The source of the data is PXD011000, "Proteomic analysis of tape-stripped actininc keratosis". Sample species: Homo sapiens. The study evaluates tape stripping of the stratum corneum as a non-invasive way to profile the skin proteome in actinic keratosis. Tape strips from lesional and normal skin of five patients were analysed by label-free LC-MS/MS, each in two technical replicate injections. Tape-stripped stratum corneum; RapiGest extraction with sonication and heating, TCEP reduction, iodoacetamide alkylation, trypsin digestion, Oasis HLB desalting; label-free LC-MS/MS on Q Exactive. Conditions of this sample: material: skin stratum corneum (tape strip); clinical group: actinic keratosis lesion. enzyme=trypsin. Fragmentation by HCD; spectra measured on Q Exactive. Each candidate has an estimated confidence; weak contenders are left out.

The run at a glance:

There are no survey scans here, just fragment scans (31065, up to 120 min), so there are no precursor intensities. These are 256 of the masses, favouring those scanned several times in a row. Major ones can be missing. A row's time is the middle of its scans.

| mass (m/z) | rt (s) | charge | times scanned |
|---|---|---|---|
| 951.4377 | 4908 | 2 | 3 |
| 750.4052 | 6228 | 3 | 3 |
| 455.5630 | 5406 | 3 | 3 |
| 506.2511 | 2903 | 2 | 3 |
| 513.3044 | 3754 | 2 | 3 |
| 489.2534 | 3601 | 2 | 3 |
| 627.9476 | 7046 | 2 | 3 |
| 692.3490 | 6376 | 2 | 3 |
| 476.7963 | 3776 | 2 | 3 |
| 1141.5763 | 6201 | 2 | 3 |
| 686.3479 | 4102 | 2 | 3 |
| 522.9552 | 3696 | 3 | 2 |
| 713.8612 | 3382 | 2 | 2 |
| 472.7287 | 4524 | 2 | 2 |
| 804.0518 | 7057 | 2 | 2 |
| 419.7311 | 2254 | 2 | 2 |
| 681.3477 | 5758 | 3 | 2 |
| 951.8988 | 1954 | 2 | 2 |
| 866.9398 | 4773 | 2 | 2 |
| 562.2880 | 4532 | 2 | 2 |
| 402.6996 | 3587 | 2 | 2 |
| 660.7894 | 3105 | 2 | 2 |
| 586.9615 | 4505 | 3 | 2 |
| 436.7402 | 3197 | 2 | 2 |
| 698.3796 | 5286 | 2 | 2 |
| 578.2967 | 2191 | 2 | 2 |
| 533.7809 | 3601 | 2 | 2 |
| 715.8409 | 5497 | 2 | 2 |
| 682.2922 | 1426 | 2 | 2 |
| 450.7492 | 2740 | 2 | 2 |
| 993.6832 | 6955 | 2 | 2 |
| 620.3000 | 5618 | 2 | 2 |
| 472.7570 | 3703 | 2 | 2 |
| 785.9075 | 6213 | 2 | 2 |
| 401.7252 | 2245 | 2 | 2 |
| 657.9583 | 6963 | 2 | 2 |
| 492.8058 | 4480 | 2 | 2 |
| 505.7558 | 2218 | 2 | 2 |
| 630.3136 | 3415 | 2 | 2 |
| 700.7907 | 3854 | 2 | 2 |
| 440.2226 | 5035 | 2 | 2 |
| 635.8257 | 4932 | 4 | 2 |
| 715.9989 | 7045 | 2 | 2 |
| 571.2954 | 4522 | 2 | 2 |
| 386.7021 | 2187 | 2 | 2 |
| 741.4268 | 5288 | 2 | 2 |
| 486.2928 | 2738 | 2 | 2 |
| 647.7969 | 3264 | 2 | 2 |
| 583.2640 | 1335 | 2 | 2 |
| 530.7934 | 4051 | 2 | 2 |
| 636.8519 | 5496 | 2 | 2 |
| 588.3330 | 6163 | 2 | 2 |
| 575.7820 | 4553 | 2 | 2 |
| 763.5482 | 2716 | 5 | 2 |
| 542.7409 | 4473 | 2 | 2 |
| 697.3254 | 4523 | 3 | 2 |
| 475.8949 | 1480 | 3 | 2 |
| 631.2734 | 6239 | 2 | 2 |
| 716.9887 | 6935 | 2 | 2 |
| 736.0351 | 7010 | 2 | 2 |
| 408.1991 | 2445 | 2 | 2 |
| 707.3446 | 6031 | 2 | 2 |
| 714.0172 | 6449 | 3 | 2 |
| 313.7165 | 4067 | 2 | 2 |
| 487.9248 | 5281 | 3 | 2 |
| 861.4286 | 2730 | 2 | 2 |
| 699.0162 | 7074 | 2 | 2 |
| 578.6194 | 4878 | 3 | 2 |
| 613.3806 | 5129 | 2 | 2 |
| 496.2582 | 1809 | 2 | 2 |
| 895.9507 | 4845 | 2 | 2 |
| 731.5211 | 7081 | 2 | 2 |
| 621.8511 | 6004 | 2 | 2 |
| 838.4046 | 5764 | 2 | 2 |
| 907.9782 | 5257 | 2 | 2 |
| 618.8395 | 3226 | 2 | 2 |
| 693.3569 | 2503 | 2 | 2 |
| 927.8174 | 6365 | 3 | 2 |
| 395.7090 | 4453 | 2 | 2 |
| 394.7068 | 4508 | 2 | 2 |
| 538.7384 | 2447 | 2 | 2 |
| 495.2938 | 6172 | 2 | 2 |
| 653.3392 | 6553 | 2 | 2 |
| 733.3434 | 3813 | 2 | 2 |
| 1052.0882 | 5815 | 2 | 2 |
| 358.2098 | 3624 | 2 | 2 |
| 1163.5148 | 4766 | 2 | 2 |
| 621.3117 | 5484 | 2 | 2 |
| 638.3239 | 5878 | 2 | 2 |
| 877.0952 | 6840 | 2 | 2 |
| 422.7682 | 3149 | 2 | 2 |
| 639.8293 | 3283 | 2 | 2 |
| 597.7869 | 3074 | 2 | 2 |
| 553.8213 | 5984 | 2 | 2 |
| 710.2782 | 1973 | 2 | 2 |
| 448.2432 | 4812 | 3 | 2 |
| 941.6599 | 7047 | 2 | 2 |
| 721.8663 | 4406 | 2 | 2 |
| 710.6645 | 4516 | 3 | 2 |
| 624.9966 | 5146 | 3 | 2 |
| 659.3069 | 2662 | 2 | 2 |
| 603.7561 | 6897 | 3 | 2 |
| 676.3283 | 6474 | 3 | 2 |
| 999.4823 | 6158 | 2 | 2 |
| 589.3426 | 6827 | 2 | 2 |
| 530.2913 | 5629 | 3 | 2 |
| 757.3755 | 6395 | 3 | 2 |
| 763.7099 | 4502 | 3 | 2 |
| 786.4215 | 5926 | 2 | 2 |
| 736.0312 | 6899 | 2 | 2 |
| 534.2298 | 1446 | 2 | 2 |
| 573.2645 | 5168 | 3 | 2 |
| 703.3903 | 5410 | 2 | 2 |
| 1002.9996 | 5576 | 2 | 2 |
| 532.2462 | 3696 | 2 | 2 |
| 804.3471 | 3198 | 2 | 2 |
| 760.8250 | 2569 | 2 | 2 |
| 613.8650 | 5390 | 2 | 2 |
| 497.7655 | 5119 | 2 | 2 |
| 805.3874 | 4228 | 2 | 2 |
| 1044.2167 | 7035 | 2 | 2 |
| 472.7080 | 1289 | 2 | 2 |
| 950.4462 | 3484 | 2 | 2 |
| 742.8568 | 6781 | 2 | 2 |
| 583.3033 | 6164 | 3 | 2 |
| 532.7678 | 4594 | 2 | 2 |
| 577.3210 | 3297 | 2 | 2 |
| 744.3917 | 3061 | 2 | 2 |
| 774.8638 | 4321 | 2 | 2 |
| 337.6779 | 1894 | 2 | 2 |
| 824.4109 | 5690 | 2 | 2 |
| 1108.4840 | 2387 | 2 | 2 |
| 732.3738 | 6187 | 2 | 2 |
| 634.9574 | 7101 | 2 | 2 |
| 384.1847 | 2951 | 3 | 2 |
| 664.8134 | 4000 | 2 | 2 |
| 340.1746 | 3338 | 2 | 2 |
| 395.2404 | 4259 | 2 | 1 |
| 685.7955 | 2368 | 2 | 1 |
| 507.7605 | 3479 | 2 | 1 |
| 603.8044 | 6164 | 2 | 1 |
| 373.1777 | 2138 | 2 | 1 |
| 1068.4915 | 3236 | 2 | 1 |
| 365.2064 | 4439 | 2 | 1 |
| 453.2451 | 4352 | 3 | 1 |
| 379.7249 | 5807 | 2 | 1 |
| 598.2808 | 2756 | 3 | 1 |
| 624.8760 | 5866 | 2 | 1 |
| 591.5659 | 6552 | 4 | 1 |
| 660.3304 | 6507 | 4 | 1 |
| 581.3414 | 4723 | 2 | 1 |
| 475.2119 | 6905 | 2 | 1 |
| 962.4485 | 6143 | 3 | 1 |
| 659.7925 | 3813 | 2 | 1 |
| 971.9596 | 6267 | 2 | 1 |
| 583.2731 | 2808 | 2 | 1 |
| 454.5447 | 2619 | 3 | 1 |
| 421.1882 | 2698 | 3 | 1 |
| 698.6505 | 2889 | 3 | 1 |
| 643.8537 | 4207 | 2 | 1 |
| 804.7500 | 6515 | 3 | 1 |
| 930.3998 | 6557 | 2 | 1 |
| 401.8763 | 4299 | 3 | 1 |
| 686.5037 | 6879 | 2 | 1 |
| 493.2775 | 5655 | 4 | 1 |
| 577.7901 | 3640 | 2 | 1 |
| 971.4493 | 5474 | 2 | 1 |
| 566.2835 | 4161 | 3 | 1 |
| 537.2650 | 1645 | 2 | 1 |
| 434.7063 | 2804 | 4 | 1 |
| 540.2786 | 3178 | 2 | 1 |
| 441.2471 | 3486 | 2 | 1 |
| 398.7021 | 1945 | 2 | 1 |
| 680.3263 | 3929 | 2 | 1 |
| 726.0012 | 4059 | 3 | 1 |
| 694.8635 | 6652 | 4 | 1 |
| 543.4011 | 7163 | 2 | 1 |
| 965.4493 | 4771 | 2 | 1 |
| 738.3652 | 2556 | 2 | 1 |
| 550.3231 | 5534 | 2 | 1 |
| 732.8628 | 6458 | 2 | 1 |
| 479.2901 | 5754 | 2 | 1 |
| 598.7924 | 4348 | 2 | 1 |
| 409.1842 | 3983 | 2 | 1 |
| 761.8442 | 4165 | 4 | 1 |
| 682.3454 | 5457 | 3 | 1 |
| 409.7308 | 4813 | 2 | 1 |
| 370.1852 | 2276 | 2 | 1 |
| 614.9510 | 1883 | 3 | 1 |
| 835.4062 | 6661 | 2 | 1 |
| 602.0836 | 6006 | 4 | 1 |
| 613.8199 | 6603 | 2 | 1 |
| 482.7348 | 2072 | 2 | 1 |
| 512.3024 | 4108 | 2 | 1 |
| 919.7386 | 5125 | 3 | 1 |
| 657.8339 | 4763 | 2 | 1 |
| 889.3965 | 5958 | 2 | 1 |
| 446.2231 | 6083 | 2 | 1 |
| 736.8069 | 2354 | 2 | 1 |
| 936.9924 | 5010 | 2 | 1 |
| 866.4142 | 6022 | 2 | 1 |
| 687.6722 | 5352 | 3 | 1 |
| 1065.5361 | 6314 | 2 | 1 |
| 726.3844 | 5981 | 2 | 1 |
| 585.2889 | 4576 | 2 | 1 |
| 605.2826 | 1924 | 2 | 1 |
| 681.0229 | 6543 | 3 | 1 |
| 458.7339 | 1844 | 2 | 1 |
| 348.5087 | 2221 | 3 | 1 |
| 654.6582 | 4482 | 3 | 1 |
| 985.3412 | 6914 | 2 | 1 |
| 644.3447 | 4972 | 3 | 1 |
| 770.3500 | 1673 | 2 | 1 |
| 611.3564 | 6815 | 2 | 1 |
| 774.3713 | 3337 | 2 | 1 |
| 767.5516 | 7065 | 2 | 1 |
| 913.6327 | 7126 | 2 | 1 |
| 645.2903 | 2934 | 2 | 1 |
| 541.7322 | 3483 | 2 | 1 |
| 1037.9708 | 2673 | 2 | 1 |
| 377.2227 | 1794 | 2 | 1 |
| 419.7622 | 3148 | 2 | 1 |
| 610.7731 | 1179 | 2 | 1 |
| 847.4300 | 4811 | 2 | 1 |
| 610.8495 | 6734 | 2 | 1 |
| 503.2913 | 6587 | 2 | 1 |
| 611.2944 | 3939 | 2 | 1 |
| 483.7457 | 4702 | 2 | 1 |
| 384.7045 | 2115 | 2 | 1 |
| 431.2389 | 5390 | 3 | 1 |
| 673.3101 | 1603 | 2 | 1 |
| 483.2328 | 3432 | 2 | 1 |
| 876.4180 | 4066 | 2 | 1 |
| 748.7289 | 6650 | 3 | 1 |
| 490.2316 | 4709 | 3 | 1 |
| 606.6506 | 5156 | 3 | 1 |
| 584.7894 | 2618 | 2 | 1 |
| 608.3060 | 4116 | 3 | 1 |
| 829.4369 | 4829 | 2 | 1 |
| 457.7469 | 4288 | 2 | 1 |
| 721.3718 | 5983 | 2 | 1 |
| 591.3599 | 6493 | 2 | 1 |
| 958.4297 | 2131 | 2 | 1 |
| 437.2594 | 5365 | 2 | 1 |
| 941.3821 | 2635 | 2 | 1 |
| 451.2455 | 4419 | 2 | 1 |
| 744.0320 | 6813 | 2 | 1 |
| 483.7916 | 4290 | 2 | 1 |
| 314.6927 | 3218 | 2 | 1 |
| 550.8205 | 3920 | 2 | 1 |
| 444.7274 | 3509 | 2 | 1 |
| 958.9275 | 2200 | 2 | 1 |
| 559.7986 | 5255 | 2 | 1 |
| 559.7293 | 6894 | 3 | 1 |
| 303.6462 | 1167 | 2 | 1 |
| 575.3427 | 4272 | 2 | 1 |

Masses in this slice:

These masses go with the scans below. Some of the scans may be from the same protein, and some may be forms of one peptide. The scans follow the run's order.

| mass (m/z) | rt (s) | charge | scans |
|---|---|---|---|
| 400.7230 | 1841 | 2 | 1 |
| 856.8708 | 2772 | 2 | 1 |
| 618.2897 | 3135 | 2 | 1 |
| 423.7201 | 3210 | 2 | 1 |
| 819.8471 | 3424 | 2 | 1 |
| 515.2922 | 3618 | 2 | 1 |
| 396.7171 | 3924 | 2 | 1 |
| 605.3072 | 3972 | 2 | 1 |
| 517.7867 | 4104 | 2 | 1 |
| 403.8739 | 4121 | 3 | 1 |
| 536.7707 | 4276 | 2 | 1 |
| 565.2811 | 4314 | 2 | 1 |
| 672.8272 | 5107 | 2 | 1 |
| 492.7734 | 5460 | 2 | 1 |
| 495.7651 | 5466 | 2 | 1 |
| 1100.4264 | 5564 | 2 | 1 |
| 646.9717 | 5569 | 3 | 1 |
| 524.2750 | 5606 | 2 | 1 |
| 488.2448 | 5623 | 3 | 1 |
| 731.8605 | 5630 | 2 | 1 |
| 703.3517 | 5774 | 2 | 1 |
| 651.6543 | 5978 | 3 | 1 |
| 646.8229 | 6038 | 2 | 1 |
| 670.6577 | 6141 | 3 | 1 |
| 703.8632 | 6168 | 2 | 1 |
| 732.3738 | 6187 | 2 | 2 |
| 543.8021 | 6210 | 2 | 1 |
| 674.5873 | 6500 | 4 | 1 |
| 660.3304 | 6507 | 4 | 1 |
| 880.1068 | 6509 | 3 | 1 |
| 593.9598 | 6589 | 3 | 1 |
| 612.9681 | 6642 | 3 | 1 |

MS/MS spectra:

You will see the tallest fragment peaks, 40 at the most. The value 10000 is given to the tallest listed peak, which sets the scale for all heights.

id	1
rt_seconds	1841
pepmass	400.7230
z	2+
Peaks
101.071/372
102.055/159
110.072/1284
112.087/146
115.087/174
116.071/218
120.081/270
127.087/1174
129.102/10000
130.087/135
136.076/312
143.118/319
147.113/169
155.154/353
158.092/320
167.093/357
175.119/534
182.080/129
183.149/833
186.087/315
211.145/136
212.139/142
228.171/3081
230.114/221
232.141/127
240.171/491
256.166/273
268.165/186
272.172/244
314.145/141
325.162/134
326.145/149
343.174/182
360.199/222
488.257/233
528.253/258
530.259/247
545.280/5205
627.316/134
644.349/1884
Rank 1: [+57.0215]-VVGQQGR
Est. probability: 85%
Close rivals: none close
From: Tripeptidyl-peptidase 1 (TPP1, O14773)
Ion assignments:
175.119	y1+
232.141	y2+
360.199	y3+
488.257	y4+
545.280	y5+
644.349	y6+
256.166	b2+
158.092	y1-NH3+
343.174	y3-NH3+
528.253	y5-NH3+
627.316	y6-NH3+
129.102	a1+
228.171	a2+
186.087	int(GQ)
314.145	int(GQQ)
101.071	imm(Q)
112.087	imm(R-NH3)

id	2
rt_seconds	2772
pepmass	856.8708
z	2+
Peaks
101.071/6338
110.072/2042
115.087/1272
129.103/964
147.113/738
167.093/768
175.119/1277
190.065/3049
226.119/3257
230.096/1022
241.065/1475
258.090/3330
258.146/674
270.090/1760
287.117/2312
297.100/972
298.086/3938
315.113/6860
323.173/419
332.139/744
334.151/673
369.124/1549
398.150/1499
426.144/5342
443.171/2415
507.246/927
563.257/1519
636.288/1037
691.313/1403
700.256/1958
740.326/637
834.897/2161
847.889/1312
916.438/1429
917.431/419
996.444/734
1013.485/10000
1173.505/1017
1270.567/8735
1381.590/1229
Rank 1: [+57.0215]-C[+57.0215]PQPC[+57.0215]PPQQC[+57.0215]QQK
Est. probability: 55%
Close rivals: none close
From: Small proline-rich protein 2B (SPRR2B, P35325) (or a close relative), if the peptide is right
Ion assignments:
147.113	y1+
563.257	y4+
916.438	y7+
1013.485	y8+
507.246	y8++
1173.505	y9+
1270.567	y10+
315.113	b2+
443.171	b3+
700.256	b5+
129.103	y1-H2O+
258.146	y2-NH3+
1381.590	y11-NH3+
297.100	b2-H2O+
426.144	b3-NH3+
190.065	a1+
287.117	a2+
226.119	int(PQ)
230.096	int(PC[+57.0215]-CO)
258.090	int(PC[+57.0215])
323.173	int(PQP)
101.071	imm(Q)

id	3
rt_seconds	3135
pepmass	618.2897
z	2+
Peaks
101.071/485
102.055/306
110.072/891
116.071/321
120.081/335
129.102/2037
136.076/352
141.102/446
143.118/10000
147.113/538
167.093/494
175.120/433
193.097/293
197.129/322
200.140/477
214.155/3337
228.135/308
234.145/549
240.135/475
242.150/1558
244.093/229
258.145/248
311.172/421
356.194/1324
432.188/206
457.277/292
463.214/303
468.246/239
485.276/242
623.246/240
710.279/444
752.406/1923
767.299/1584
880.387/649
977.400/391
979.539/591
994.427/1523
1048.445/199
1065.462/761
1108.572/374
Rank 1: [+57.0215]-IANLGSC[+57.0215]NDSK
Est. probability: 85%
Close rivals: none close
From: Protein S100-A14 (S100A14, Q9HCY8)
Ion assignments:
147.113	y1+
234.145	y2+
463.214	y4+
623.246	y5+
710.279	y6+
767.299	y7+
880.387	y8+
994.427	y9+
1065.462	y10+
242.150	b2+
356.194	b3+
129.102	y1-H2O+
977.400	y9-NH3+
1048.445	y10-NH3+
143.118	a1+
214.155	a2+
200.140	int(NL-CO)
228.135	int(NL)
240.135	int(LGS-H2O)
258.145	int(LGS)

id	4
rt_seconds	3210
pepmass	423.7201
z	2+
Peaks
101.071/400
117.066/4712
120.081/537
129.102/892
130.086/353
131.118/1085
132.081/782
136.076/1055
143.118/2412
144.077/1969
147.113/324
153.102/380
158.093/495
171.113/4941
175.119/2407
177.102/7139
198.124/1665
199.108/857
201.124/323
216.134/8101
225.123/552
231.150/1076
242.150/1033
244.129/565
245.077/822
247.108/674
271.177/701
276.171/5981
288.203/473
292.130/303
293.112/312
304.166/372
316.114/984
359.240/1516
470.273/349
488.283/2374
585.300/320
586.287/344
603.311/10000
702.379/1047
Rank 1: [+57.0215]-SVDEALR
Est. probability: 80%
Close rivals: none close
From: Peroxiredoxin-2 (PRDX2, P32119) (or a close relative), if the peptide is right
Ion assignments:
175.119	y1+
288.203	y2+
359.240	y3+
488.283	y4+
603.311	y5+
702.379	y6+
244.129	b2+
158.093	y1-NH3+
271.177	y2-NH3+
470.273	y4-H2O+
585.300	y5-H2O+
586.287	y5-NH3+
117.066	a1+
216.134	a2+
245.077	int(DE)
316.114	int(DEA)

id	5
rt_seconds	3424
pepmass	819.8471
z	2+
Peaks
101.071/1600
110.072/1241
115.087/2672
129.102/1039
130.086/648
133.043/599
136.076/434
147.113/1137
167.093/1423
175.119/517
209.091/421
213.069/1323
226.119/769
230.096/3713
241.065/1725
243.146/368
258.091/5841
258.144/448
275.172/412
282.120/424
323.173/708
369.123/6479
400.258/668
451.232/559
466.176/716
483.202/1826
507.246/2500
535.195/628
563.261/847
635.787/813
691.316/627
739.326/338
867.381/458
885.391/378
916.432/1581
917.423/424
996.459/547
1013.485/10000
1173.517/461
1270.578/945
Rank 1: C[+57.0215]PQ[-17.0265]PC[+57.0215]PPQQC[+57.0215]QQK
Est. probability: 75%
Close rivals: none close
From: Small proline-rich protein 2B (SPRR2B, P35325) (or a close relative), if the peptide is right
Ion assignments:
147.113	y1+
275.172	y2+
563.261	y4+
691.316	y5+
916.432	y7+
1013.485	y8+
507.246	y8++
1173.517	y9+
1270.578	y10+
635.787	y10++
258.091	b2+
369.123	b3+
466.176	b4+
129.102	y1-H2O+
130.086	y1-NH3+
258.144	y2-NH3+
996.459	y8-NH3+
133.043	a1+
230.096	a2+
209.091	int(PQ[-17.0265])
226.119	int(PQ)
323.173	int(PPQ)
451.232	int(PPQQ)
483.202	int(C[+57.0215]PPQ)
101.071	imm(Q)

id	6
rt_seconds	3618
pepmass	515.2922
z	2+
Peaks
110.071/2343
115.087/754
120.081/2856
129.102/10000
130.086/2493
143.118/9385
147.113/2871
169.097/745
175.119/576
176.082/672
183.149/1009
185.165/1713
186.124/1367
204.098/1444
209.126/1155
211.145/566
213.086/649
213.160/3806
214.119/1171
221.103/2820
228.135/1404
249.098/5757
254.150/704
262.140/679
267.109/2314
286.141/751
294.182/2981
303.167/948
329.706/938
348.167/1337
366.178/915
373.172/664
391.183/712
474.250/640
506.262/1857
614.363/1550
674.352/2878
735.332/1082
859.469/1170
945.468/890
Rank 1: [+57.0215]-IGKPAPDFK
Est. probability: 85%
Close rivals: none close
From: Peroxiredoxin-2 (PRDX2, P32119)
Ion assignments:
147.113	y1+
294.182	y2+
506.262	y4+
674.352	y6+
859.469	y8+
228.135	b2+
129.102	y1-H2O+
130.086	y1-NH3+
254.150	b5-NH3++
143.118	a1+
120.081	imm(F)

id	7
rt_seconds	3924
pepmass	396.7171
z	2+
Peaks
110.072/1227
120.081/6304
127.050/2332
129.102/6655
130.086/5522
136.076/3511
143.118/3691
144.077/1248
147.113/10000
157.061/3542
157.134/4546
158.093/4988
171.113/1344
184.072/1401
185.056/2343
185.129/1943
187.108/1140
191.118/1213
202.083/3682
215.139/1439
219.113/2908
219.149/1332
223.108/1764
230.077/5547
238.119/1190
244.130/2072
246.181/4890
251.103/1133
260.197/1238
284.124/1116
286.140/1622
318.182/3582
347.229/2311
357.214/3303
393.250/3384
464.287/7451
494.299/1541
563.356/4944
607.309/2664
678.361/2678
Rank 1: [+57.0215]-GDVAFVK
Est. probability: 70%
Close rivals: none close
From: Serotransferrin (TF, P02787) (or a close relative), if the peptide is right
Ion assignments:
147.113	y1+
246.181	y2+
393.250	y3+
464.287	y4+
563.356	y5+
230.077	b2+
129.102	y1-H2O+
130.086	y1-NH3+
202.083	a2+
143.118	int(VA-CO)
171.113	int(VA)
191.118	int(AF-CO)
219.113	int(AF)
286.140	int(DVA)
318.182	int(VAF)
120.081	imm(F)

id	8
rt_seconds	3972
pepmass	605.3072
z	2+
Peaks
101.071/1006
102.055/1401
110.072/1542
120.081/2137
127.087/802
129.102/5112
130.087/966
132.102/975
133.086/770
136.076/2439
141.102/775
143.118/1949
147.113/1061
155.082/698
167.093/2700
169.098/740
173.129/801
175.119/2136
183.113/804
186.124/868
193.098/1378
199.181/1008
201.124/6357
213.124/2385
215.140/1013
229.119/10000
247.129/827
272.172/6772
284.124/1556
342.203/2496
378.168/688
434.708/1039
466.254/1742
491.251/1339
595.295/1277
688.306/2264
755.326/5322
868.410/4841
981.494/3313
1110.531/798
Rank 1: VEILC[+57.0215]EH[+57.0215]PR
Est. probability: 75%
Close rivals: none close
From: Galectin-related protein (LGALSL, Q3ZCW2), if the peptide is right
Ion assignments:
175.119	y1+
272.172	y2+
466.254	y3+
595.295	y4+
755.326	y5+
378.168	y5++
868.410	y6+
434.708	y6++
981.494	y7+
491.251	y7++
1110.531	y8+
229.119	b2+
342.203	b3+
201.124	a2+
102.055	imm(E)
110.072	imm(H)

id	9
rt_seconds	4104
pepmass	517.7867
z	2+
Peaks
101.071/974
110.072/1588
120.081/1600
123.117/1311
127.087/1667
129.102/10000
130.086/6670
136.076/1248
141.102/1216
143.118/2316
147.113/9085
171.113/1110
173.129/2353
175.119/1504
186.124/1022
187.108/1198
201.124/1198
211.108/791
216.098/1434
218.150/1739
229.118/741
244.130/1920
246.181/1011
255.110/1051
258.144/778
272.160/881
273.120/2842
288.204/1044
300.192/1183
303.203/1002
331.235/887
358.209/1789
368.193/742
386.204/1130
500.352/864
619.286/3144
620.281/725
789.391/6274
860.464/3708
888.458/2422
Rank 1: [+57.0215]-RFEELGVK
Est. probability: 55%
Close rivals: RFEE[+57.0215]LGVK [5%]; RFE[+57.0215]ELGVK [5%]
From: Lactoylglutathione lyase (GLO1, Q04760), if the peptide is right
Ion assignments (first sequence):
147.113	y1+
246.181	y2+
303.203	y3+
619.286	b4+
789.391	b6+
888.458	b7+
129.102	y1-H2O+
130.086	y1-NH3+
860.464	a7+
120.081	imm(F)

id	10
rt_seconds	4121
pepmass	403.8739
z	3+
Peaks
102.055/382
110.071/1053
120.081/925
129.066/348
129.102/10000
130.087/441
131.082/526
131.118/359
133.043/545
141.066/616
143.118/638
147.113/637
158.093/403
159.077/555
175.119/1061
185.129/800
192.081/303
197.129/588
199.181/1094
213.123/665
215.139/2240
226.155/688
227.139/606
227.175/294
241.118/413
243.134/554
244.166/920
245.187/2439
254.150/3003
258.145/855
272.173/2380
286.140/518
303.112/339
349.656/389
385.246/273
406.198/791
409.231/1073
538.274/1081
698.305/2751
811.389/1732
Rank 1: [+57.0215]-VEILC[+57.0215]EHPR
Est. probability: 65%
Close rivals: VE[+57.0215]ILC[+57.0215]EHPR [5%]
From: Galectin-related protein (LGALSL, Q3ZCW2), if the peptide is right
Ion assignments (first sequence):
175.119	y1+
272.173	y2+
409.231	y3+
538.274	y4+
698.305	y5+
349.656	y5++
811.389	y6+
406.198	y6++
286.140	b2+
158.093	y1-NH3+
129.102	a1+
258.145	a2+
199.181	int(IL-CO)
215.139	int(EI-CO)
227.175	int(IL)
243.134	int(EI)
102.055	imm(E)
110.071	imm(H)
133.043	imm(C(cam))

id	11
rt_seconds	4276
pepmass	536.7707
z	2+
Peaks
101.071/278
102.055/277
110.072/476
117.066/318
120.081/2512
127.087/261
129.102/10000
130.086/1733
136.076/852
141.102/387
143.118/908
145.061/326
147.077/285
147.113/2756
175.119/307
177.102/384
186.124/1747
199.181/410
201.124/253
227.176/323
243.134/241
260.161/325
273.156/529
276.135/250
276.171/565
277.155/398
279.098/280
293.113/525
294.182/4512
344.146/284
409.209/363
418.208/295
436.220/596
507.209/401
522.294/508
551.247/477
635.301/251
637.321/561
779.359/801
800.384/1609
Rank 1: SGKYDLDFK
Est. probability: 99%
Close rivals: none close
From: Alpha-enolase (ENO1, P06733)
Ion assignments:
147.113	y1+
294.182	y2+
409.209	y3+
522.294	y4+
637.321	y5+
800.384	y6+
145.061	b2+
273.156	b3+
436.220	b4+
551.247	b5+
779.359	b7+
129.102	y1-H2O+
130.086	y1-NH3+
276.171	y2-H2O+
277.155	y2-NH3+
418.208	b4-H2O+
117.066	a2+
186.124	int(GK)
279.098	int(YD)
344.146	int(DLD)
507.209	int(YDLD)
120.081	imm(F)
136.076	imm(Y)

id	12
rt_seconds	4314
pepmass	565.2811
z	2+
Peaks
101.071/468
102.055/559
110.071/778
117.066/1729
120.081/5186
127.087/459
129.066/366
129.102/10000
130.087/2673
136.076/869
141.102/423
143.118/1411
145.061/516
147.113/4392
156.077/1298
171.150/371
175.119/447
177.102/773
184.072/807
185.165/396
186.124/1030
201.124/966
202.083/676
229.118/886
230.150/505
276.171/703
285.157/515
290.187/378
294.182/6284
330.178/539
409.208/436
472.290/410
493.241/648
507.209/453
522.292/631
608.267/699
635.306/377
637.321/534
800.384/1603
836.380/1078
Compared with scan 11, the neutral mass is about 57.02 Da heavier. Shared peaks include scan 11's y1+, y2+, y3+, y4+, y5+ and y6+. Shifted by that mass: scan 11's b2+ to 202.083, b3+ to 330.178, b4+ to 493.241, b5+ to 608.267, b7+ to 836.380.
Rank 1: [+57.0215]-SGKYDLDFK
Est. probability: 90%
Close rivals: none close
From: Alpha-enolase (ENO1, P06733)
Ion assignments:
147.113	y1+
294.182	y2+
409.208	y3+
522.292	y4+
637.321	y5+
800.384	y6+
145.061	b1+
202.083	b2+
330.178	b3+
493.241	b4+
608.267	b5+
836.380	b7+
129.102	y1-H2O+
130.087	y1-NH3+
276.171	y2-H2O+
184.072	b2-H2O+
117.066	a1+
186.124	int(GK)
201.124	int(DL-CO)
229.118	int(DL)
507.209	int(YDLD)
120.081	imm(F)
136.076	imm(Y)

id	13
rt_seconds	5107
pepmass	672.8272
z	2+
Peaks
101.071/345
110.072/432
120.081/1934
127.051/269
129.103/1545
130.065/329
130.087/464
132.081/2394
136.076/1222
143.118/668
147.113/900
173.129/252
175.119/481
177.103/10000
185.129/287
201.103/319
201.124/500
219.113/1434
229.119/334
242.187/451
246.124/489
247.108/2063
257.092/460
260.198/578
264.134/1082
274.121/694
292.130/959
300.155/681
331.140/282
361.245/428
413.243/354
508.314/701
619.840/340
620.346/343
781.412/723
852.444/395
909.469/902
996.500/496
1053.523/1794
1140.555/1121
Rank 1: [+57.0215]-FSGSGAGTDFTLK
Est. probability: 85%
Close rivals: none close
From: Probable non-functional immunoglobulin kappa variable 2D-24 (IGKV2D-24, A0A075B6R9) (or a close relative)
Ion assignments:
147.113	y1+
260.198	y2+
361.245	y3+
508.314	y4+
781.412	y7+
852.444	y8+
909.469	y9+
996.500	y10+
1053.523	y11+
1140.555	y12+
292.130	b2+
129.103	y1-H2O+
130.087	y1-NH3+
242.187	y2-H2O+
274.121	b2-H2O+
331.140	b3-H2O+
177.103	a1+
264.134	a2+
120.081	imm(F)

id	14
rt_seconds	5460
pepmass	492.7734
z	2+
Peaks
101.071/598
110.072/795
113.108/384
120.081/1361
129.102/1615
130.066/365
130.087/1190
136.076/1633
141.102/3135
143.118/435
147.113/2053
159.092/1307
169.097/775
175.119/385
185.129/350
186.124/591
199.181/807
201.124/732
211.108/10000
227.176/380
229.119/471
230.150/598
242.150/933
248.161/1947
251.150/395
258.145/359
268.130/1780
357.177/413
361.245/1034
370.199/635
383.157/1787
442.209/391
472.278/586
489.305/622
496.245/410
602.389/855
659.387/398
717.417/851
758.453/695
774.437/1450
Rank 1: IN[-17.0265]GDLQITK
Est. probability: 75%
Close rivals: none close
From: Galectin-related protein (LGALSL, Q3ZCW2), if the peptide is right
Ion assignments:
147.113	y1+
248.161	y2+
361.245	y3+
489.305	y4+
602.389	y5+
717.417	y6+
774.437	y7+
211.108	b2+
268.130	b3+
383.157	b4+
496.245	b5+
129.102	y1-H2O+
130.087	y1-NH3+
230.150	y2-H2O+
472.278	y4-NH3+
201.124	int(DL-CO)
229.119	int(DL)
242.150	int(LQ)
357.177	int(DLQ)
101.071	imm(Q)

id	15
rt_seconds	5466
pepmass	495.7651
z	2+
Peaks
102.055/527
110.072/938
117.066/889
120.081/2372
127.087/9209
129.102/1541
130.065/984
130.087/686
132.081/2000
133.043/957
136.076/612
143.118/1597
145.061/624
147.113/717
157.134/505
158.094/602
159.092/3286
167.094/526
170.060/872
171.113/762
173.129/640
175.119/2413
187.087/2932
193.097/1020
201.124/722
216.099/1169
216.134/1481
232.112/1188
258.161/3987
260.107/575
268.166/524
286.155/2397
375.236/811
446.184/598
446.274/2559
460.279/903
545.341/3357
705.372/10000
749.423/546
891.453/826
Rank 1: VWC[+57.0215]VASLR
Est. probability: 99%
Close rivals: none close
From: Coatomer subunit beta' (COPB2, P35606)
Ion assignments:
175.119	y1+
375.236	y3+
446.274	y4+
545.341	y5+
705.372	y6+
891.453	y7+
286.155	b2+
446.184	b3+
158.094	y1-NH3+
258.161	a2+
143.118	int(VA-CO)
171.113	int(VA)
173.129	int(SL-CO)
201.124	int(SL)
232.112	int(C[+57.0215]V-CO)
260.107	int(C[+57.0215]V)
133.043	imm(C(cam))
159.092	imm(W)

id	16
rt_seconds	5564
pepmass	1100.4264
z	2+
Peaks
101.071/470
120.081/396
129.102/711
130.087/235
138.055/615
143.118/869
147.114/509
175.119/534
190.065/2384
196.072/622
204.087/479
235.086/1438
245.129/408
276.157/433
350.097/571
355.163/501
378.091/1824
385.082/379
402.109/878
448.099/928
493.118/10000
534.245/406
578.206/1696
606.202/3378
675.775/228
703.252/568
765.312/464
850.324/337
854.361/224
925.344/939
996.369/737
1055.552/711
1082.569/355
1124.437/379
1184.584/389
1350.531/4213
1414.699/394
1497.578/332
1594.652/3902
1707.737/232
Rank 1: [+57.0215]-C[+57.0215]C[+57.0215]DLPFPEQAC[+57.0215]C[+57.0215]AEEEK
Est. probability: 90%
Close rivals: none close
From: Extracellular matrix protein 1 (ECM1, Q16610)
Ion assignments:
147.114	y1+
276.157	y2+
534.245	y4+
765.312	y6+
925.344	y7+
996.369	y8+
1124.437	y9+
1350.531	y11+
675.775	y11++
1497.578	y12+
1594.652	y13+
1707.737	y14+
854.361	y14++
378.091	b2+
493.118	b3+
606.202	b4+
703.252	b5+
850.324	b6+
129.102	y1-H2O+
130.087	y1-NH3+
190.065	a1+
350.097	a2+
578.206	a4+
245.129	int(PF)
355.163	int(PEQ)
101.071	imm(Q)
120.081	imm(F)

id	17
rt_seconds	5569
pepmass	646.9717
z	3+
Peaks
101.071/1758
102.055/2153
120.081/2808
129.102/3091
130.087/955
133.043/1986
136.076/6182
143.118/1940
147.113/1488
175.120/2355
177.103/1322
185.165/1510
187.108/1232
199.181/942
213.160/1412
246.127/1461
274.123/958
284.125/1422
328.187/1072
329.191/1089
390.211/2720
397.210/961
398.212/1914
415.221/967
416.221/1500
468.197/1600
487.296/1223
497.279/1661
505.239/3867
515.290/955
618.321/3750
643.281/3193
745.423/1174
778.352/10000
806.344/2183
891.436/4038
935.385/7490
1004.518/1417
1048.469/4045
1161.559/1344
Rank 1: [+57.0215]-ADRDQYELLC[+57.0215]LDNTR
Est. probability: 45%
Close rivals: AD[+57.0215]RDQYELLC[+57.0215]LDNTR [5%]; ADRD[+57.0215]QYELLC[+57.0215]LDNTR [5%]
From: Serotransferrin (TF, P02787), if the peptide is right
Ion assignments (first sequence):
175.120	y1+
390.211	y3+
505.239	y4+
618.321	y5+
778.352	y6+
891.436	y7+
1004.518	y8+
643.281	b5+
806.344	b6+
935.385	b7+
468.197	b7++
1048.469	b8+
1161.559	b9+
101.071	a1+
246.127	int(LC[+57.0215]-CO)
274.123	int(LC[+57.0215])
102.055	imm(E)
133.043	imm(C(cam))
136.076	imm(Y)

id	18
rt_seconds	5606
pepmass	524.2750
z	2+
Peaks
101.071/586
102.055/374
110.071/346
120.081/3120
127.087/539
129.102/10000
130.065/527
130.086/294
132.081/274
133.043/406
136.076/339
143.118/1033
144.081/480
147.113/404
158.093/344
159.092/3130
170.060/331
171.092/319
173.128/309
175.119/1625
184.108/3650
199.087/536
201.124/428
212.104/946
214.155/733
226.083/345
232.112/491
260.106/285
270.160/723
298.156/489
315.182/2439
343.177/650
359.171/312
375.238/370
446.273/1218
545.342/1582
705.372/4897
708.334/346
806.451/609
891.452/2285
Relative to scan 15, the neutral mass is about 57.02 Da heavier. Recurring here: scan 15's y1+, y3+, y4+, y5+, y6+ and y7+. Moved by the same mass: scan 15's b2+ to 343.177.
Rank 1: [+57.0215]-VWC[+57.0215]VASLR
Est. probability: 85%
Close rivals: none close
From: Coatomer subunit beta' (COPB2, P35606)
Ion assignments:
175.119	y1+
375.238	y3+
446.273	y4+
545.342	y5+
705.372	y6+
891.452	y7+
343.177	b2+
158.093	y1-NH3+
129.102	a1+
315.182	a2+
173.128	int(SL-CO)
201.124	int(SL)
232.112	int(C[+57.0215]V-CO)
260.106	int(C[+57.0215]V)
133.043	imm(C(cam))
159.092	imm(W)

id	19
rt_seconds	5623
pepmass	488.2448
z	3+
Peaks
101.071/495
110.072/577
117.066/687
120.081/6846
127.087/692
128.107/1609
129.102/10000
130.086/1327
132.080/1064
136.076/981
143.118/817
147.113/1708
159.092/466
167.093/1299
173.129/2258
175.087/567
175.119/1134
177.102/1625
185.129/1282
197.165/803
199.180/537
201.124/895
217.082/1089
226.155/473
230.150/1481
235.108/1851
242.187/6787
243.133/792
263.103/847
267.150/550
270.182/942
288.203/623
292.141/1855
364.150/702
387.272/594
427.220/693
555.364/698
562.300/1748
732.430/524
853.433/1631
Rank 1: VTDFFPH[+57.0215]PGFNK
Est. probability: 40%
Close rivals: none close
From: Kallikrein-9 (KLK9, Q9UKQ9), if the peptide is right
Ion assignments:
147.113	y1+
562.300	y5+
853.433	y7+
427.220	y7++
201.124	b2+
129.102	y1-H2O+
130.086	y1-NH3+
173.129	a2+
364.150	int(TDF)
110.072	imm(H)
120.081	imm(F)

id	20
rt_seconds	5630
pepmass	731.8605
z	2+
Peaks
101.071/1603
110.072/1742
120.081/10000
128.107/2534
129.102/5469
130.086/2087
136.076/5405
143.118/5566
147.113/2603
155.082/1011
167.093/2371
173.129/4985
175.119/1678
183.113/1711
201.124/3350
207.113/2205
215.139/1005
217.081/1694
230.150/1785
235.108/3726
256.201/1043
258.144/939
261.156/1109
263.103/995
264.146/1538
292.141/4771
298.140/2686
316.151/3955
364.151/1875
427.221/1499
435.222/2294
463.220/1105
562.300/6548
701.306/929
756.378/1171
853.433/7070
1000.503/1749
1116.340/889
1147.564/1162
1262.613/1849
Rank 1: VTDFFPH[+57.0215]PGFNK
Est. probability: 90%
Close rivals: none close
From: Kallikrein-9 (KLK9, Q9UKQ9)
Ion assignments:
147.113	y1+
261.156	y2+
562.300	y5+
756.378	y6+
853.433	y7+
427.221	y7++
1000.503	y8+
1147.564	y9+
201.124	b2+
316.151	b3+
463.220	b4+
129.102	y1-H2O+
130.086	y1-NH3+
183.113	b2-H2O+
298.140	b3-H2O+
173.129	a2+
435.222	a4+
155.082	int(PG)
217.081	int(TD)
235.108	int(DF-CO)
263.103	int(DF)
264.146	int(PH[+57.0215]-CO)
292.141	int(PH[+57.0215])
364.151	int(TDF)
110.072	imm(H)
120.081	imm(F)

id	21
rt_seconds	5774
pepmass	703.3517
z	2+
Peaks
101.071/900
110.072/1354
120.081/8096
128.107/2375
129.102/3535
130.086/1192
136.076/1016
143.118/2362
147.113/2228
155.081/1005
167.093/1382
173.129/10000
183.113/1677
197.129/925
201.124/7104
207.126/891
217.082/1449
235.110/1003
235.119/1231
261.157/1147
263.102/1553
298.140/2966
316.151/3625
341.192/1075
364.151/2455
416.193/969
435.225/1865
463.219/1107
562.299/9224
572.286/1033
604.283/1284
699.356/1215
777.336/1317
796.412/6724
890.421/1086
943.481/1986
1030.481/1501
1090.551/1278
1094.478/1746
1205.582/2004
Compared with scan 20, this peptide measures about 57.02 Da lighter. The peaks in common include that scan's b2+, b3+, b4+, y1+, y2+ and y5+. Shifted by that mass: scan 20's y6+ to 699.356, y7+ to 796.412, y8+ to 943.481, y9+ to 1090.551.
Rank 1: VTDFFPHPGFNK
Est. probability: 99%
Close rivals: none close
From: Kallikrein-9 (KLK9, Q9UKQ9)
Ion assignments:
147.113	y1+
261.157	y2+
562.299	y5+
699.356	y6+
796.412	y7+
943.481	y8+
1090.551	y9+
1205.582	y10+
201.124	b2+
316.151	b3+
463.219	b4+
129.102	y1-H2O+
130.086	y1-NH3+
183.113	b2-H2O+
298.140	b3-H2O+
173.129	a2+
435.225	a4+
155.081	int(PG)
207.126	int(PH-CO)
217.082	int(TD)
235.110	int(DF-CO)
235.119	int(PH)
263.102	int(DF)
364.151	int(TDF)
416.193	int(PGFN)
110.072	imm(H)
120.081	imm(F)

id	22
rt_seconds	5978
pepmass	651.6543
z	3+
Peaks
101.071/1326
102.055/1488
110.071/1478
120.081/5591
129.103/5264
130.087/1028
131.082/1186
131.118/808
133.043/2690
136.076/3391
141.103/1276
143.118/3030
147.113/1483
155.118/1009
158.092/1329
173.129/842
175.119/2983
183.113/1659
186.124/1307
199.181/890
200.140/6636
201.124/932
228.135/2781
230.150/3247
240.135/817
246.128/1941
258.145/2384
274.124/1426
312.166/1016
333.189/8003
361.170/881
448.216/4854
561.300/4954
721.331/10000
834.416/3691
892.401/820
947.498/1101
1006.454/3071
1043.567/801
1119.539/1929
Rank 1: NLNEKDYELLC[+57.0215]LDGTR
Est. probability: 99%
Close rivals: none close
From: Serotransferrin (TF, P02787)
Ion assignments:
175.119	y1+
333.189	y3+
448.216	y4+
561.300	y5+
721.331	y6+
361.170	y6++
834.416	y7+
947.498	y8+
228.135	b2+
1006.454	b8+
1119.539	b9+
158.092	y1-NH3+
200.140	a2+
230.150	int(EK-CO)
240.135	int(EK-H2O)
246.128	int(LC[+57.0215]-CO)
258.145	int(EK)
274.124	int(LC[+57.0215])
102.055	imm(E)
133.043	imm(C(cam))
136.076	imm(Y)

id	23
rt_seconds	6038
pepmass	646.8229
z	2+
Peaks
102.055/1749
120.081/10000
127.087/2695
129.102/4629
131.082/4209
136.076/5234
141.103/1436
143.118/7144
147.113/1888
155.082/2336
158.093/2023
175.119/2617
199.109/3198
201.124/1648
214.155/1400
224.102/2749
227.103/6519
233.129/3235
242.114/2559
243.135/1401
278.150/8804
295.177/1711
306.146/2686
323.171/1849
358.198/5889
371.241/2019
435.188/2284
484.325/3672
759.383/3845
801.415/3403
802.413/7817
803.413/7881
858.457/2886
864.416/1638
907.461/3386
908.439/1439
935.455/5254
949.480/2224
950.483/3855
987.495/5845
Rank 1: [+57.0215]-TFEVC[+57.0215]DLPVR
Est. probability: 45%
Close rivals: none close
From: Coatomer subunit beta' (COPB2, P35606), if the peptide is right
Ion assignments:
175.119	y1+
371.241	y3+
484.325	y4+
759.383	y6+
858.457	y7+
987.495	y8+
306.146	b2+
435.188	b3+
158.093	y1-NH3+
131.082	a1+
278.150	a2+
102.055	imm(E)
120.081	imm(F)

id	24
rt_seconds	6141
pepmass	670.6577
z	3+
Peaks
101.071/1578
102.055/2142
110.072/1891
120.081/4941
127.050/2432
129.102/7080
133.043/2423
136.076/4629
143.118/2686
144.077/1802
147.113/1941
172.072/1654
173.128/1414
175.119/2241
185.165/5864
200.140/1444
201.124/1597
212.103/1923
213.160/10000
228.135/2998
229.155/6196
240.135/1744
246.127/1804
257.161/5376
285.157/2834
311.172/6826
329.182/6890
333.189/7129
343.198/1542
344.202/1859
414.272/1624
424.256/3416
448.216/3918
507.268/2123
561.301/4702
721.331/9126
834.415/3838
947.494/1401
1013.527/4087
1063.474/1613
Against scan 22, the neutral mass is about 57.01 Da heavier. Recurring here: scan 22's y1+, y3+, y4+, y5+, y6+, y7+ and y8+. Shifted by that mass: that scan's b8+ to 1063.474.
Rank 1: [+57.0215]-NLNEKDYELLC[+57.0215]LDGTR
Est. probability: 85%
Close rivals: none close
From: Serotransferrin (TF, P02787)
Ion assignments:
175.119	y1+
333.189	y3+
448.216	y4+
561.301	y5+
721.331	y6+
834.415	y7+
947.494	y8+
172.072	b1+
285.157	b2+
1063.474	b8+
144.077	a1+
257.161	a2+
102.055	imm(E)
133.043	imm(C(cam))
136.076	imm(Y)

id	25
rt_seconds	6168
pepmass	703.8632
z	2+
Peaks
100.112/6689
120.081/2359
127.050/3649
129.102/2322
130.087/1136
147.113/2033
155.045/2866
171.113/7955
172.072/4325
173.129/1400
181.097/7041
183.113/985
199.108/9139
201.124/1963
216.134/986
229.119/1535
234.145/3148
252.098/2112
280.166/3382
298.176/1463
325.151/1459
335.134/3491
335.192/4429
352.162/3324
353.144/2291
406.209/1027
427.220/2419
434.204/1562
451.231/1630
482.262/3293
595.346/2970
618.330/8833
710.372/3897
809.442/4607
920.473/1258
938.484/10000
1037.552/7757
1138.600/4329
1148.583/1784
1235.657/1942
Rank 1: GNPTVEVDLFTSK
Est. probability: 99%
Close rivals: none close
From: Alpha-enolase (ENO1, P06733)
Ion assignments:
147.113	y1+
234.145	y2+
335.192	y3+
482.262	y4+
595.346	y5+
710.372	y6+
809.442	y7+
938.484	y8+
1037.552	y9+
1138.600	y10+
1235.657	y11+
618.330	y11++
172.072	b2+
129.102	y1-H2O+
130.087	y1-NH3+
216.134	y2-H2O+
920.473	y8-H2O+
155.045	b2-NH3+
252.098	b3-NH3+
352.162	b4-H2O+
353.144	b4-NH3+
451.231	b5-H2O+
171.113	int(PT-CO)
173.129	int(TV-CO)
181.097	int(PT-H2O)
183.113	int(TV-H2O)
199.108	int(PT)
201.124	int(TV)
229.119	int(VE)
280.166	int(PTV-H2O)
298.176	int(PTV)
427.220	int(PTVE)
120.081	imm(F)

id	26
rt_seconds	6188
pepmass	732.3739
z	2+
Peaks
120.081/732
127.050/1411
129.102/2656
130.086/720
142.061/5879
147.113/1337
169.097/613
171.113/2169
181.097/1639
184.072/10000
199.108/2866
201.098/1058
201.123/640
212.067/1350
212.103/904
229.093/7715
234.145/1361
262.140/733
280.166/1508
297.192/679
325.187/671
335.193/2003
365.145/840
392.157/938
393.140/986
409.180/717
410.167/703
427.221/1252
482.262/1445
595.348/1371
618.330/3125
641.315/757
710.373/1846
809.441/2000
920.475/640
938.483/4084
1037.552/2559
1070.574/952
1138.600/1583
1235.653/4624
Compared with scan 25, the neutral mass is about 57.02 Da heavier. The peaks in common include scan 25's y5+, y6+, y7+, y8+, y9+, y10+, y11+ and y11++. Shifted by that mass: that scan's b2+ to 229.093.
Rank 1: [+57.0215]-GNPTVEVDLFTSK
Est. probability: 55%
Close rivals: none close
From: Alpha-enolase (ENO1, P06733), if the peptide is right
Ion assignments:
147.113	y1+
234.145	y2+
335.193	y3+
482.262	y4+
595.348	y5+
710.373	y6+
809.441	y7+
938.483	y8+
1037.552	y9+
1138.600	y10+
1235.653	y11+
618.330	y11++
229.093	b2+
129.102	y1-H2O+
130.086	y1-NH3+
920.475	y8-H2O+
212.067	b2-NH3+
409.180	b4-H2O+
410.167	b4-NH3+
201.098	a2+
171.113	int(PT-CO)
181.097	int(PT-H2O)
199.108	int(PT)
201.123	int(TV)
212.103	int(NP)
427.221	int(PTVE)
641.315	int(PTVEVD)
120.081	imm(F)

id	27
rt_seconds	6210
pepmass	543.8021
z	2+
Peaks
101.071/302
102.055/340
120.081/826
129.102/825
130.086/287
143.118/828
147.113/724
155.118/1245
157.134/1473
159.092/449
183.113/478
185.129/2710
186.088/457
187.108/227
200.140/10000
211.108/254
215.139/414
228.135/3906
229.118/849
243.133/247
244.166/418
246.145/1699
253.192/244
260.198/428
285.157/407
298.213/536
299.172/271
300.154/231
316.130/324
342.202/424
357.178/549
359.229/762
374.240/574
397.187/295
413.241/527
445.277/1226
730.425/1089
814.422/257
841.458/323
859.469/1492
Rank 1: [+57.0215]-GLEWVANIK
Est. probability: 60%
Close rivals: none close
From: Immunoglobulin heavy variable 3-7 (IGHV3-7, P01780), if the peptide is right
Ion assignments:
147.113	y1+
260.198	y2+
374.240	y3+
445.277	y4+
730.425	y6+
859.469	y7+
228.135	b2+
357.178	b3+
129.102	y1-H2O+
130.086	y1-NH3+
841.458	y7-H2O+
200.140	a2+
186.088	int(AN)
215.139	int(LE-CO)
243.133	int(LE)
285.157	int(VAN)
299.172	int(ANI)
316.130	int(EW)
102.055	imm(E)
159.092	imm(W)

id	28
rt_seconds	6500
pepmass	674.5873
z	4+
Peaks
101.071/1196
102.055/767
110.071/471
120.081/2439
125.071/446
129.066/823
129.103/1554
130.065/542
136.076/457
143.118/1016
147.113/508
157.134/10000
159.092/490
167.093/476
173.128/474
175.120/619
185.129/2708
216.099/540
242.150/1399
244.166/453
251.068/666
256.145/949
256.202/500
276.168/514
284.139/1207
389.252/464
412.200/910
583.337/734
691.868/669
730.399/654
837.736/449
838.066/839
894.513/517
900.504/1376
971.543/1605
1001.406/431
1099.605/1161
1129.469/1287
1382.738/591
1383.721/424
Rank 1: AIGAEEC[+57.0215]RPNSQPWQAGLFH[+57.0215]LTR
Est. probability: 90%
Close rivals: none close
From: Kallikrein-9 (KLK9, Q9UKQ9)
Ion assignments:
175.120	y1+
276.168	y2+
389.252	y3+
583.337	y4+
730.399	y5+
900.504	y7+
971.543	y8+
1099.605	y9+
1382.738	y11+
691.868	y11++
837.736	y21+++
185.129	b2+
242.150	b3+
157.134	a2+
129.066	int(GA)
216.099	int(SQ)
256.145	int(PW-CO)
284.139	int(PW)
412.200	int(QPW)
101.071	imm(Q)
102.055	imm(E)
110.071	imm(H)
120.081	imm(F)
159.092	imm(W)
838.066	y21+++ isotope

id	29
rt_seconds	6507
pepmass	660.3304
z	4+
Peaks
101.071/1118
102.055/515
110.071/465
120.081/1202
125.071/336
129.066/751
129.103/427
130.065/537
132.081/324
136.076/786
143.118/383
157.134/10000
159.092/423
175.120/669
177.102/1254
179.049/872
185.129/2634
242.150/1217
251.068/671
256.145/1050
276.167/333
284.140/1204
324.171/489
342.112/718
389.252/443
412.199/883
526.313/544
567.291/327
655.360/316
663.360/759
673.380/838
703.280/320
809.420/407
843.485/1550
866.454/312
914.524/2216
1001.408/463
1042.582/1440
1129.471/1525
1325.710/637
Relative to scan 28, the neutral mass is about 57.03 Da lighter. The peaks in common include that scan's b2+, b3+, y1+, y2+ and y3+. Shifted by that mass: that scan's y4+ to 526.313, y5+ to 673.380, y7+ to 843.485, y8+ to 914.524, y9+ to 1042.582.
Rank 1: AIGAEEC[+57.0215]RPNSQPWQAGLFHLTR
Est. probability: 99%
Close rivals: none close
From: Kallikrein-9 (KLK9, Q9UKQ9)
Ion assignments:
175.120	y1+
276.167	y2+
389.252	y3+
526.313	y4+
673.380	y5+
843.485	y7+
914.524	y8+
1042.582	y9+
1325.710	y11+
663.360	y11++
185.129	b2+
242.150	b3+
157.134	a2+
129.066	int(GA)
256.145	int(PW-CO)
284.140	int(PW)
412.199	int(QPW)
101.071	imm(Q)
102.055	imm(E)
110.071	imm(H)
120.081	imm(F)
159.092	imm(W)

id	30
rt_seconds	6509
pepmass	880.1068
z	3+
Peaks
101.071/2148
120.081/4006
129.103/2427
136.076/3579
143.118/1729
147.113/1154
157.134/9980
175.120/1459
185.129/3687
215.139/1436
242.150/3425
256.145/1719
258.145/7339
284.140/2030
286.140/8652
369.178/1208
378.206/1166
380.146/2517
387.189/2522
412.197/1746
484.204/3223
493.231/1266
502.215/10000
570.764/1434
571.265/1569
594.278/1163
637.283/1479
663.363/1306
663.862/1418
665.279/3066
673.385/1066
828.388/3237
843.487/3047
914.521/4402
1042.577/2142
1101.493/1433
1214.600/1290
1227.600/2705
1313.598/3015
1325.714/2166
Same neutral mass as scan 29, in a different charge state and at about the same time. Shared peaks include that scan's b3+, y1+, y5+, y7+, y8+, y9+, y11+ and y11++.
Rank 1: AIGAEEC[+57.0215]RPNSQPWQAGLFHLTR
Est. probability: 90%
Close rivals: none close
From: Kallikrein-9 (KLK9, Q9UKQ9)
Ion assignments:
175.120	y1+
673.385	y5+
843.487	y7+
914.521	y8+
1042.577	y9+
1325.714	y11+
663.363	y11++
1227.600	y21++
185.129	b2+
242.150	b3+
571.265	b6+
1313.598	b12+
157.134	a2+
412.197	int(QPW)
101.071	imm(Q)
120.081	imm(F)
663.862	y11++ isotope

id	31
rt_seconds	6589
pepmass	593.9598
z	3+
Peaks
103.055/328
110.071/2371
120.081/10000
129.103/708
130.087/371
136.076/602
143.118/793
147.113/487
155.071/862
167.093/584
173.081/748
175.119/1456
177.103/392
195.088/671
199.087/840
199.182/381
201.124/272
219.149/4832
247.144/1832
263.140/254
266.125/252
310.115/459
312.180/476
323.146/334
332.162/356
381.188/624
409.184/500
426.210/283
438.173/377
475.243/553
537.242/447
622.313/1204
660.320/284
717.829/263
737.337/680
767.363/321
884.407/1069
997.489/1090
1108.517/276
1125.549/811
Rank 1: VFVDGHQLFDFYHR
Est. probability: 99%
Close rivals: none close
From: Galectin-related protein (LGALSL, Q3ZCW2)
Ion assignments:
175.119	y1+
312.180	y2+
475.243	y3+
622.313	y4+
737.337	y5+
884.407	y6+
997.489	y7+
1125.549	y8+
660.320	y10++
717.829	y11++
767.363	y12++
247.144	b2+
1108.517	y8-NH3+
219.149	a2+
167.093	int(GH-CO)
195.088	int(GH)
266.125	int(HQ)
310.115	int(DGH)
323.146	int(GHQ)
409.184	int(VDGH)
438.173	int(DGHQ)
110.071	imm(H)
120.081	imm(F)
136.076	imm(Y)

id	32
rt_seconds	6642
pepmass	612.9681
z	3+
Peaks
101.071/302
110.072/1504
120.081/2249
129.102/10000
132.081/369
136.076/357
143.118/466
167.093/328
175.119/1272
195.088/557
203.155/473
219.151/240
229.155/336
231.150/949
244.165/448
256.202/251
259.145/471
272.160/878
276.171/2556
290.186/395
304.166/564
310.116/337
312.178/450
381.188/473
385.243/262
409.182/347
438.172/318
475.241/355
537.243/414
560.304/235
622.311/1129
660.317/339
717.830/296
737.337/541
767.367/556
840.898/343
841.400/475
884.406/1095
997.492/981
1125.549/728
Relative to scan 31, the neutral mass is about 57.02 Da heavier. The peaks in common include scan 31's y4+, y5+, y6+, y7+, y8+, y10++, y11++ and y12++. Shifted by that mass: that scan's b2+ to 304.166.
Rank 1: [+57.0215]-VFVDGHQLFDFYHR
Est. probability: 85%
Close rivals: none close
From: Galectin-related protein (LGALSL, Q3ZCW2)
Ion assignments:
175.119	y1+
312.178	y2+
475.241	y3+
622.311	y4+
737.337	y5+
884.406	y6+
997.492	y7+
1125.549	y8+
660.317	y10++
717.830	y11++
767.367	y12++
840.898	y13++
304.166	b2+
129.102	a1+
276.171	a2+
167.093	int(GH-CO)
195.088	int(GH)
310.116	int(DGH)
409.182	int(VDGH)
438.172	int(DGHQ)
101.071	imm(Q)
110.072	imm(H)
120.081	imm(F)
136.076	imm(Y)
841.400	y13++ isotope

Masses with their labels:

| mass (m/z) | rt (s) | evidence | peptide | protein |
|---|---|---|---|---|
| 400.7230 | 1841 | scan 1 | [+57.0215]-VVGQQGR | TPP1 |
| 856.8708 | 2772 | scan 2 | [+57.0215]-C[+57.0215]PQPC[+57.0215]PPQQC[+57.0215]QQK (uncertain) | SPRR2B (or a close relative), if the peptide is right |
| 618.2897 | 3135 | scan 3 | [+57.0215]-IANLGSC[+57.0215]NDSK | S100A14 |
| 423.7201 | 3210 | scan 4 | [+57.0215]-SVDEALR (uncertain) | PRDX2 (or a close relative), if the peptide is right |
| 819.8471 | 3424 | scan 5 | C[+57.0215]PQ[-17.0265]PC[+57.0215]PPQQC[+57.0215]QQK (uncertain) | SPRR2B (or a close relative), if the peptide is right |
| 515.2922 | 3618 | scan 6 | [+57.0215]-IGKPAPDFK | PRDX2 |
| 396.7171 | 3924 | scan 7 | [+57.0215]-GDVAFVK (uncertain) | TF (or a close relative), if the peptide is right |
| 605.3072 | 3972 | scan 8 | VEILC[+57.0215]EH[+57.0215]PR (uncertain) | LGALSL, if the peptide is right |
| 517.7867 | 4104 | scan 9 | [+57.0215]-RFEELGVK (uncertain) | GLO1, if the peptide is right |
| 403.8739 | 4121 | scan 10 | [+57.0215]-VEILC[+57.0215]EHPR (uncertain) | LGALSL, if the peptide is right |
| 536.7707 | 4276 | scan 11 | SGKYDLDFK | ENO1 |
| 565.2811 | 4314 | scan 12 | [+57.0215]-SGKYDLDFK | ENO1 |
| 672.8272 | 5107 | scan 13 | [+57.0215]-FSGSGAGTDFTLK | IGKV2D-24 (or a close relative) |
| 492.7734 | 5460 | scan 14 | IN[-17.0265]GDLQITK (uncertain) | LGALSL, if the peptide is right |
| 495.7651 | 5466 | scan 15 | VWC[+57.0215]VASLR | COPB2 |
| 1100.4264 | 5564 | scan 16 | [+57.0215]-C[+57.0215]C[+57.0215]DLPFPEQAC[+57.0215]C[+57.0215]AEEEK | ECM1 |
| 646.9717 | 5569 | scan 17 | [+57.0215]-ADRDQYELLC[+57.0215]LDNTR (only a guess) | TF, if the peptide is right |
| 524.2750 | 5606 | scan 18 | [+57.0215]-VWC[+57.0215]VASLR | COPB2 |
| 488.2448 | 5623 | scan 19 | VTDFFPH[+57.0215]PGFNK (only a guess) | KLK9, if the peptide is right |
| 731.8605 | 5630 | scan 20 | VTDFFPH[+57.0215]PGFNK | KLK9 |
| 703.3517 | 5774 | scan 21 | VTDFFPHPGFNK | KLK9 |
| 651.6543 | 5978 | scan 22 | NLNEKDYELLC[+57.0215]LDGTR | TF |
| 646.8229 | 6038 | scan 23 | [+57.0215]-TFEVC[+57.0215]DLPVR (only a guess) | COPB2, if the peptide is right |
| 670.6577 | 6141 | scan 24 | [+57.0215]-NLNEKDYELLC[+57.0215]LDGTR | TF |
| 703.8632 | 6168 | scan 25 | GNPTVEVDLFTSK | ENO1 |
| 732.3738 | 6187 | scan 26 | [+57.0215]-GNPTVEVDLFTSK (uncertain) | ENO1, if the peptide is right |
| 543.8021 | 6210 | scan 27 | [+57.0215]-GLEWVANIK (uncertain) | IGHV3-7, if the peptide is right |
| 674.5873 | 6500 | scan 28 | AIGAEEC[+57.0215]RPNSQPWQAGLFH[+57.0215]LTR | KLK9 |
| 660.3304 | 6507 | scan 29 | AIGAEEC[+57.0215]RPNSQPWQAGLFHLTR | KLK9 |
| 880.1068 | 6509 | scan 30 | AIGAEEC[+57.0215]RPNSQPWQAGLFHLTR | KLK9 |
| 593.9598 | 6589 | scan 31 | VFVDGHQLFDFYHR | LGALSL |
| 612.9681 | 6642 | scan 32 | [+57.0215]-VFVDGHQLFDFYHR | LGALSL |

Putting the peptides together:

- Scans 11, 12 and 25: 2 peptides of Alpha-enolase (ENO1, P06733). These scans cover residues 16-28 and 254-262 of its 434 residues. Scan 26 may belong here too.
- Scans 20, 21, 28, 29 and 30: 2 peptides of Kallikrein-9 (KLK9, Q9UKQ9). These scans cover residues 23-45 and 90-101 of its 250 residues. Scan 19 may belong here too.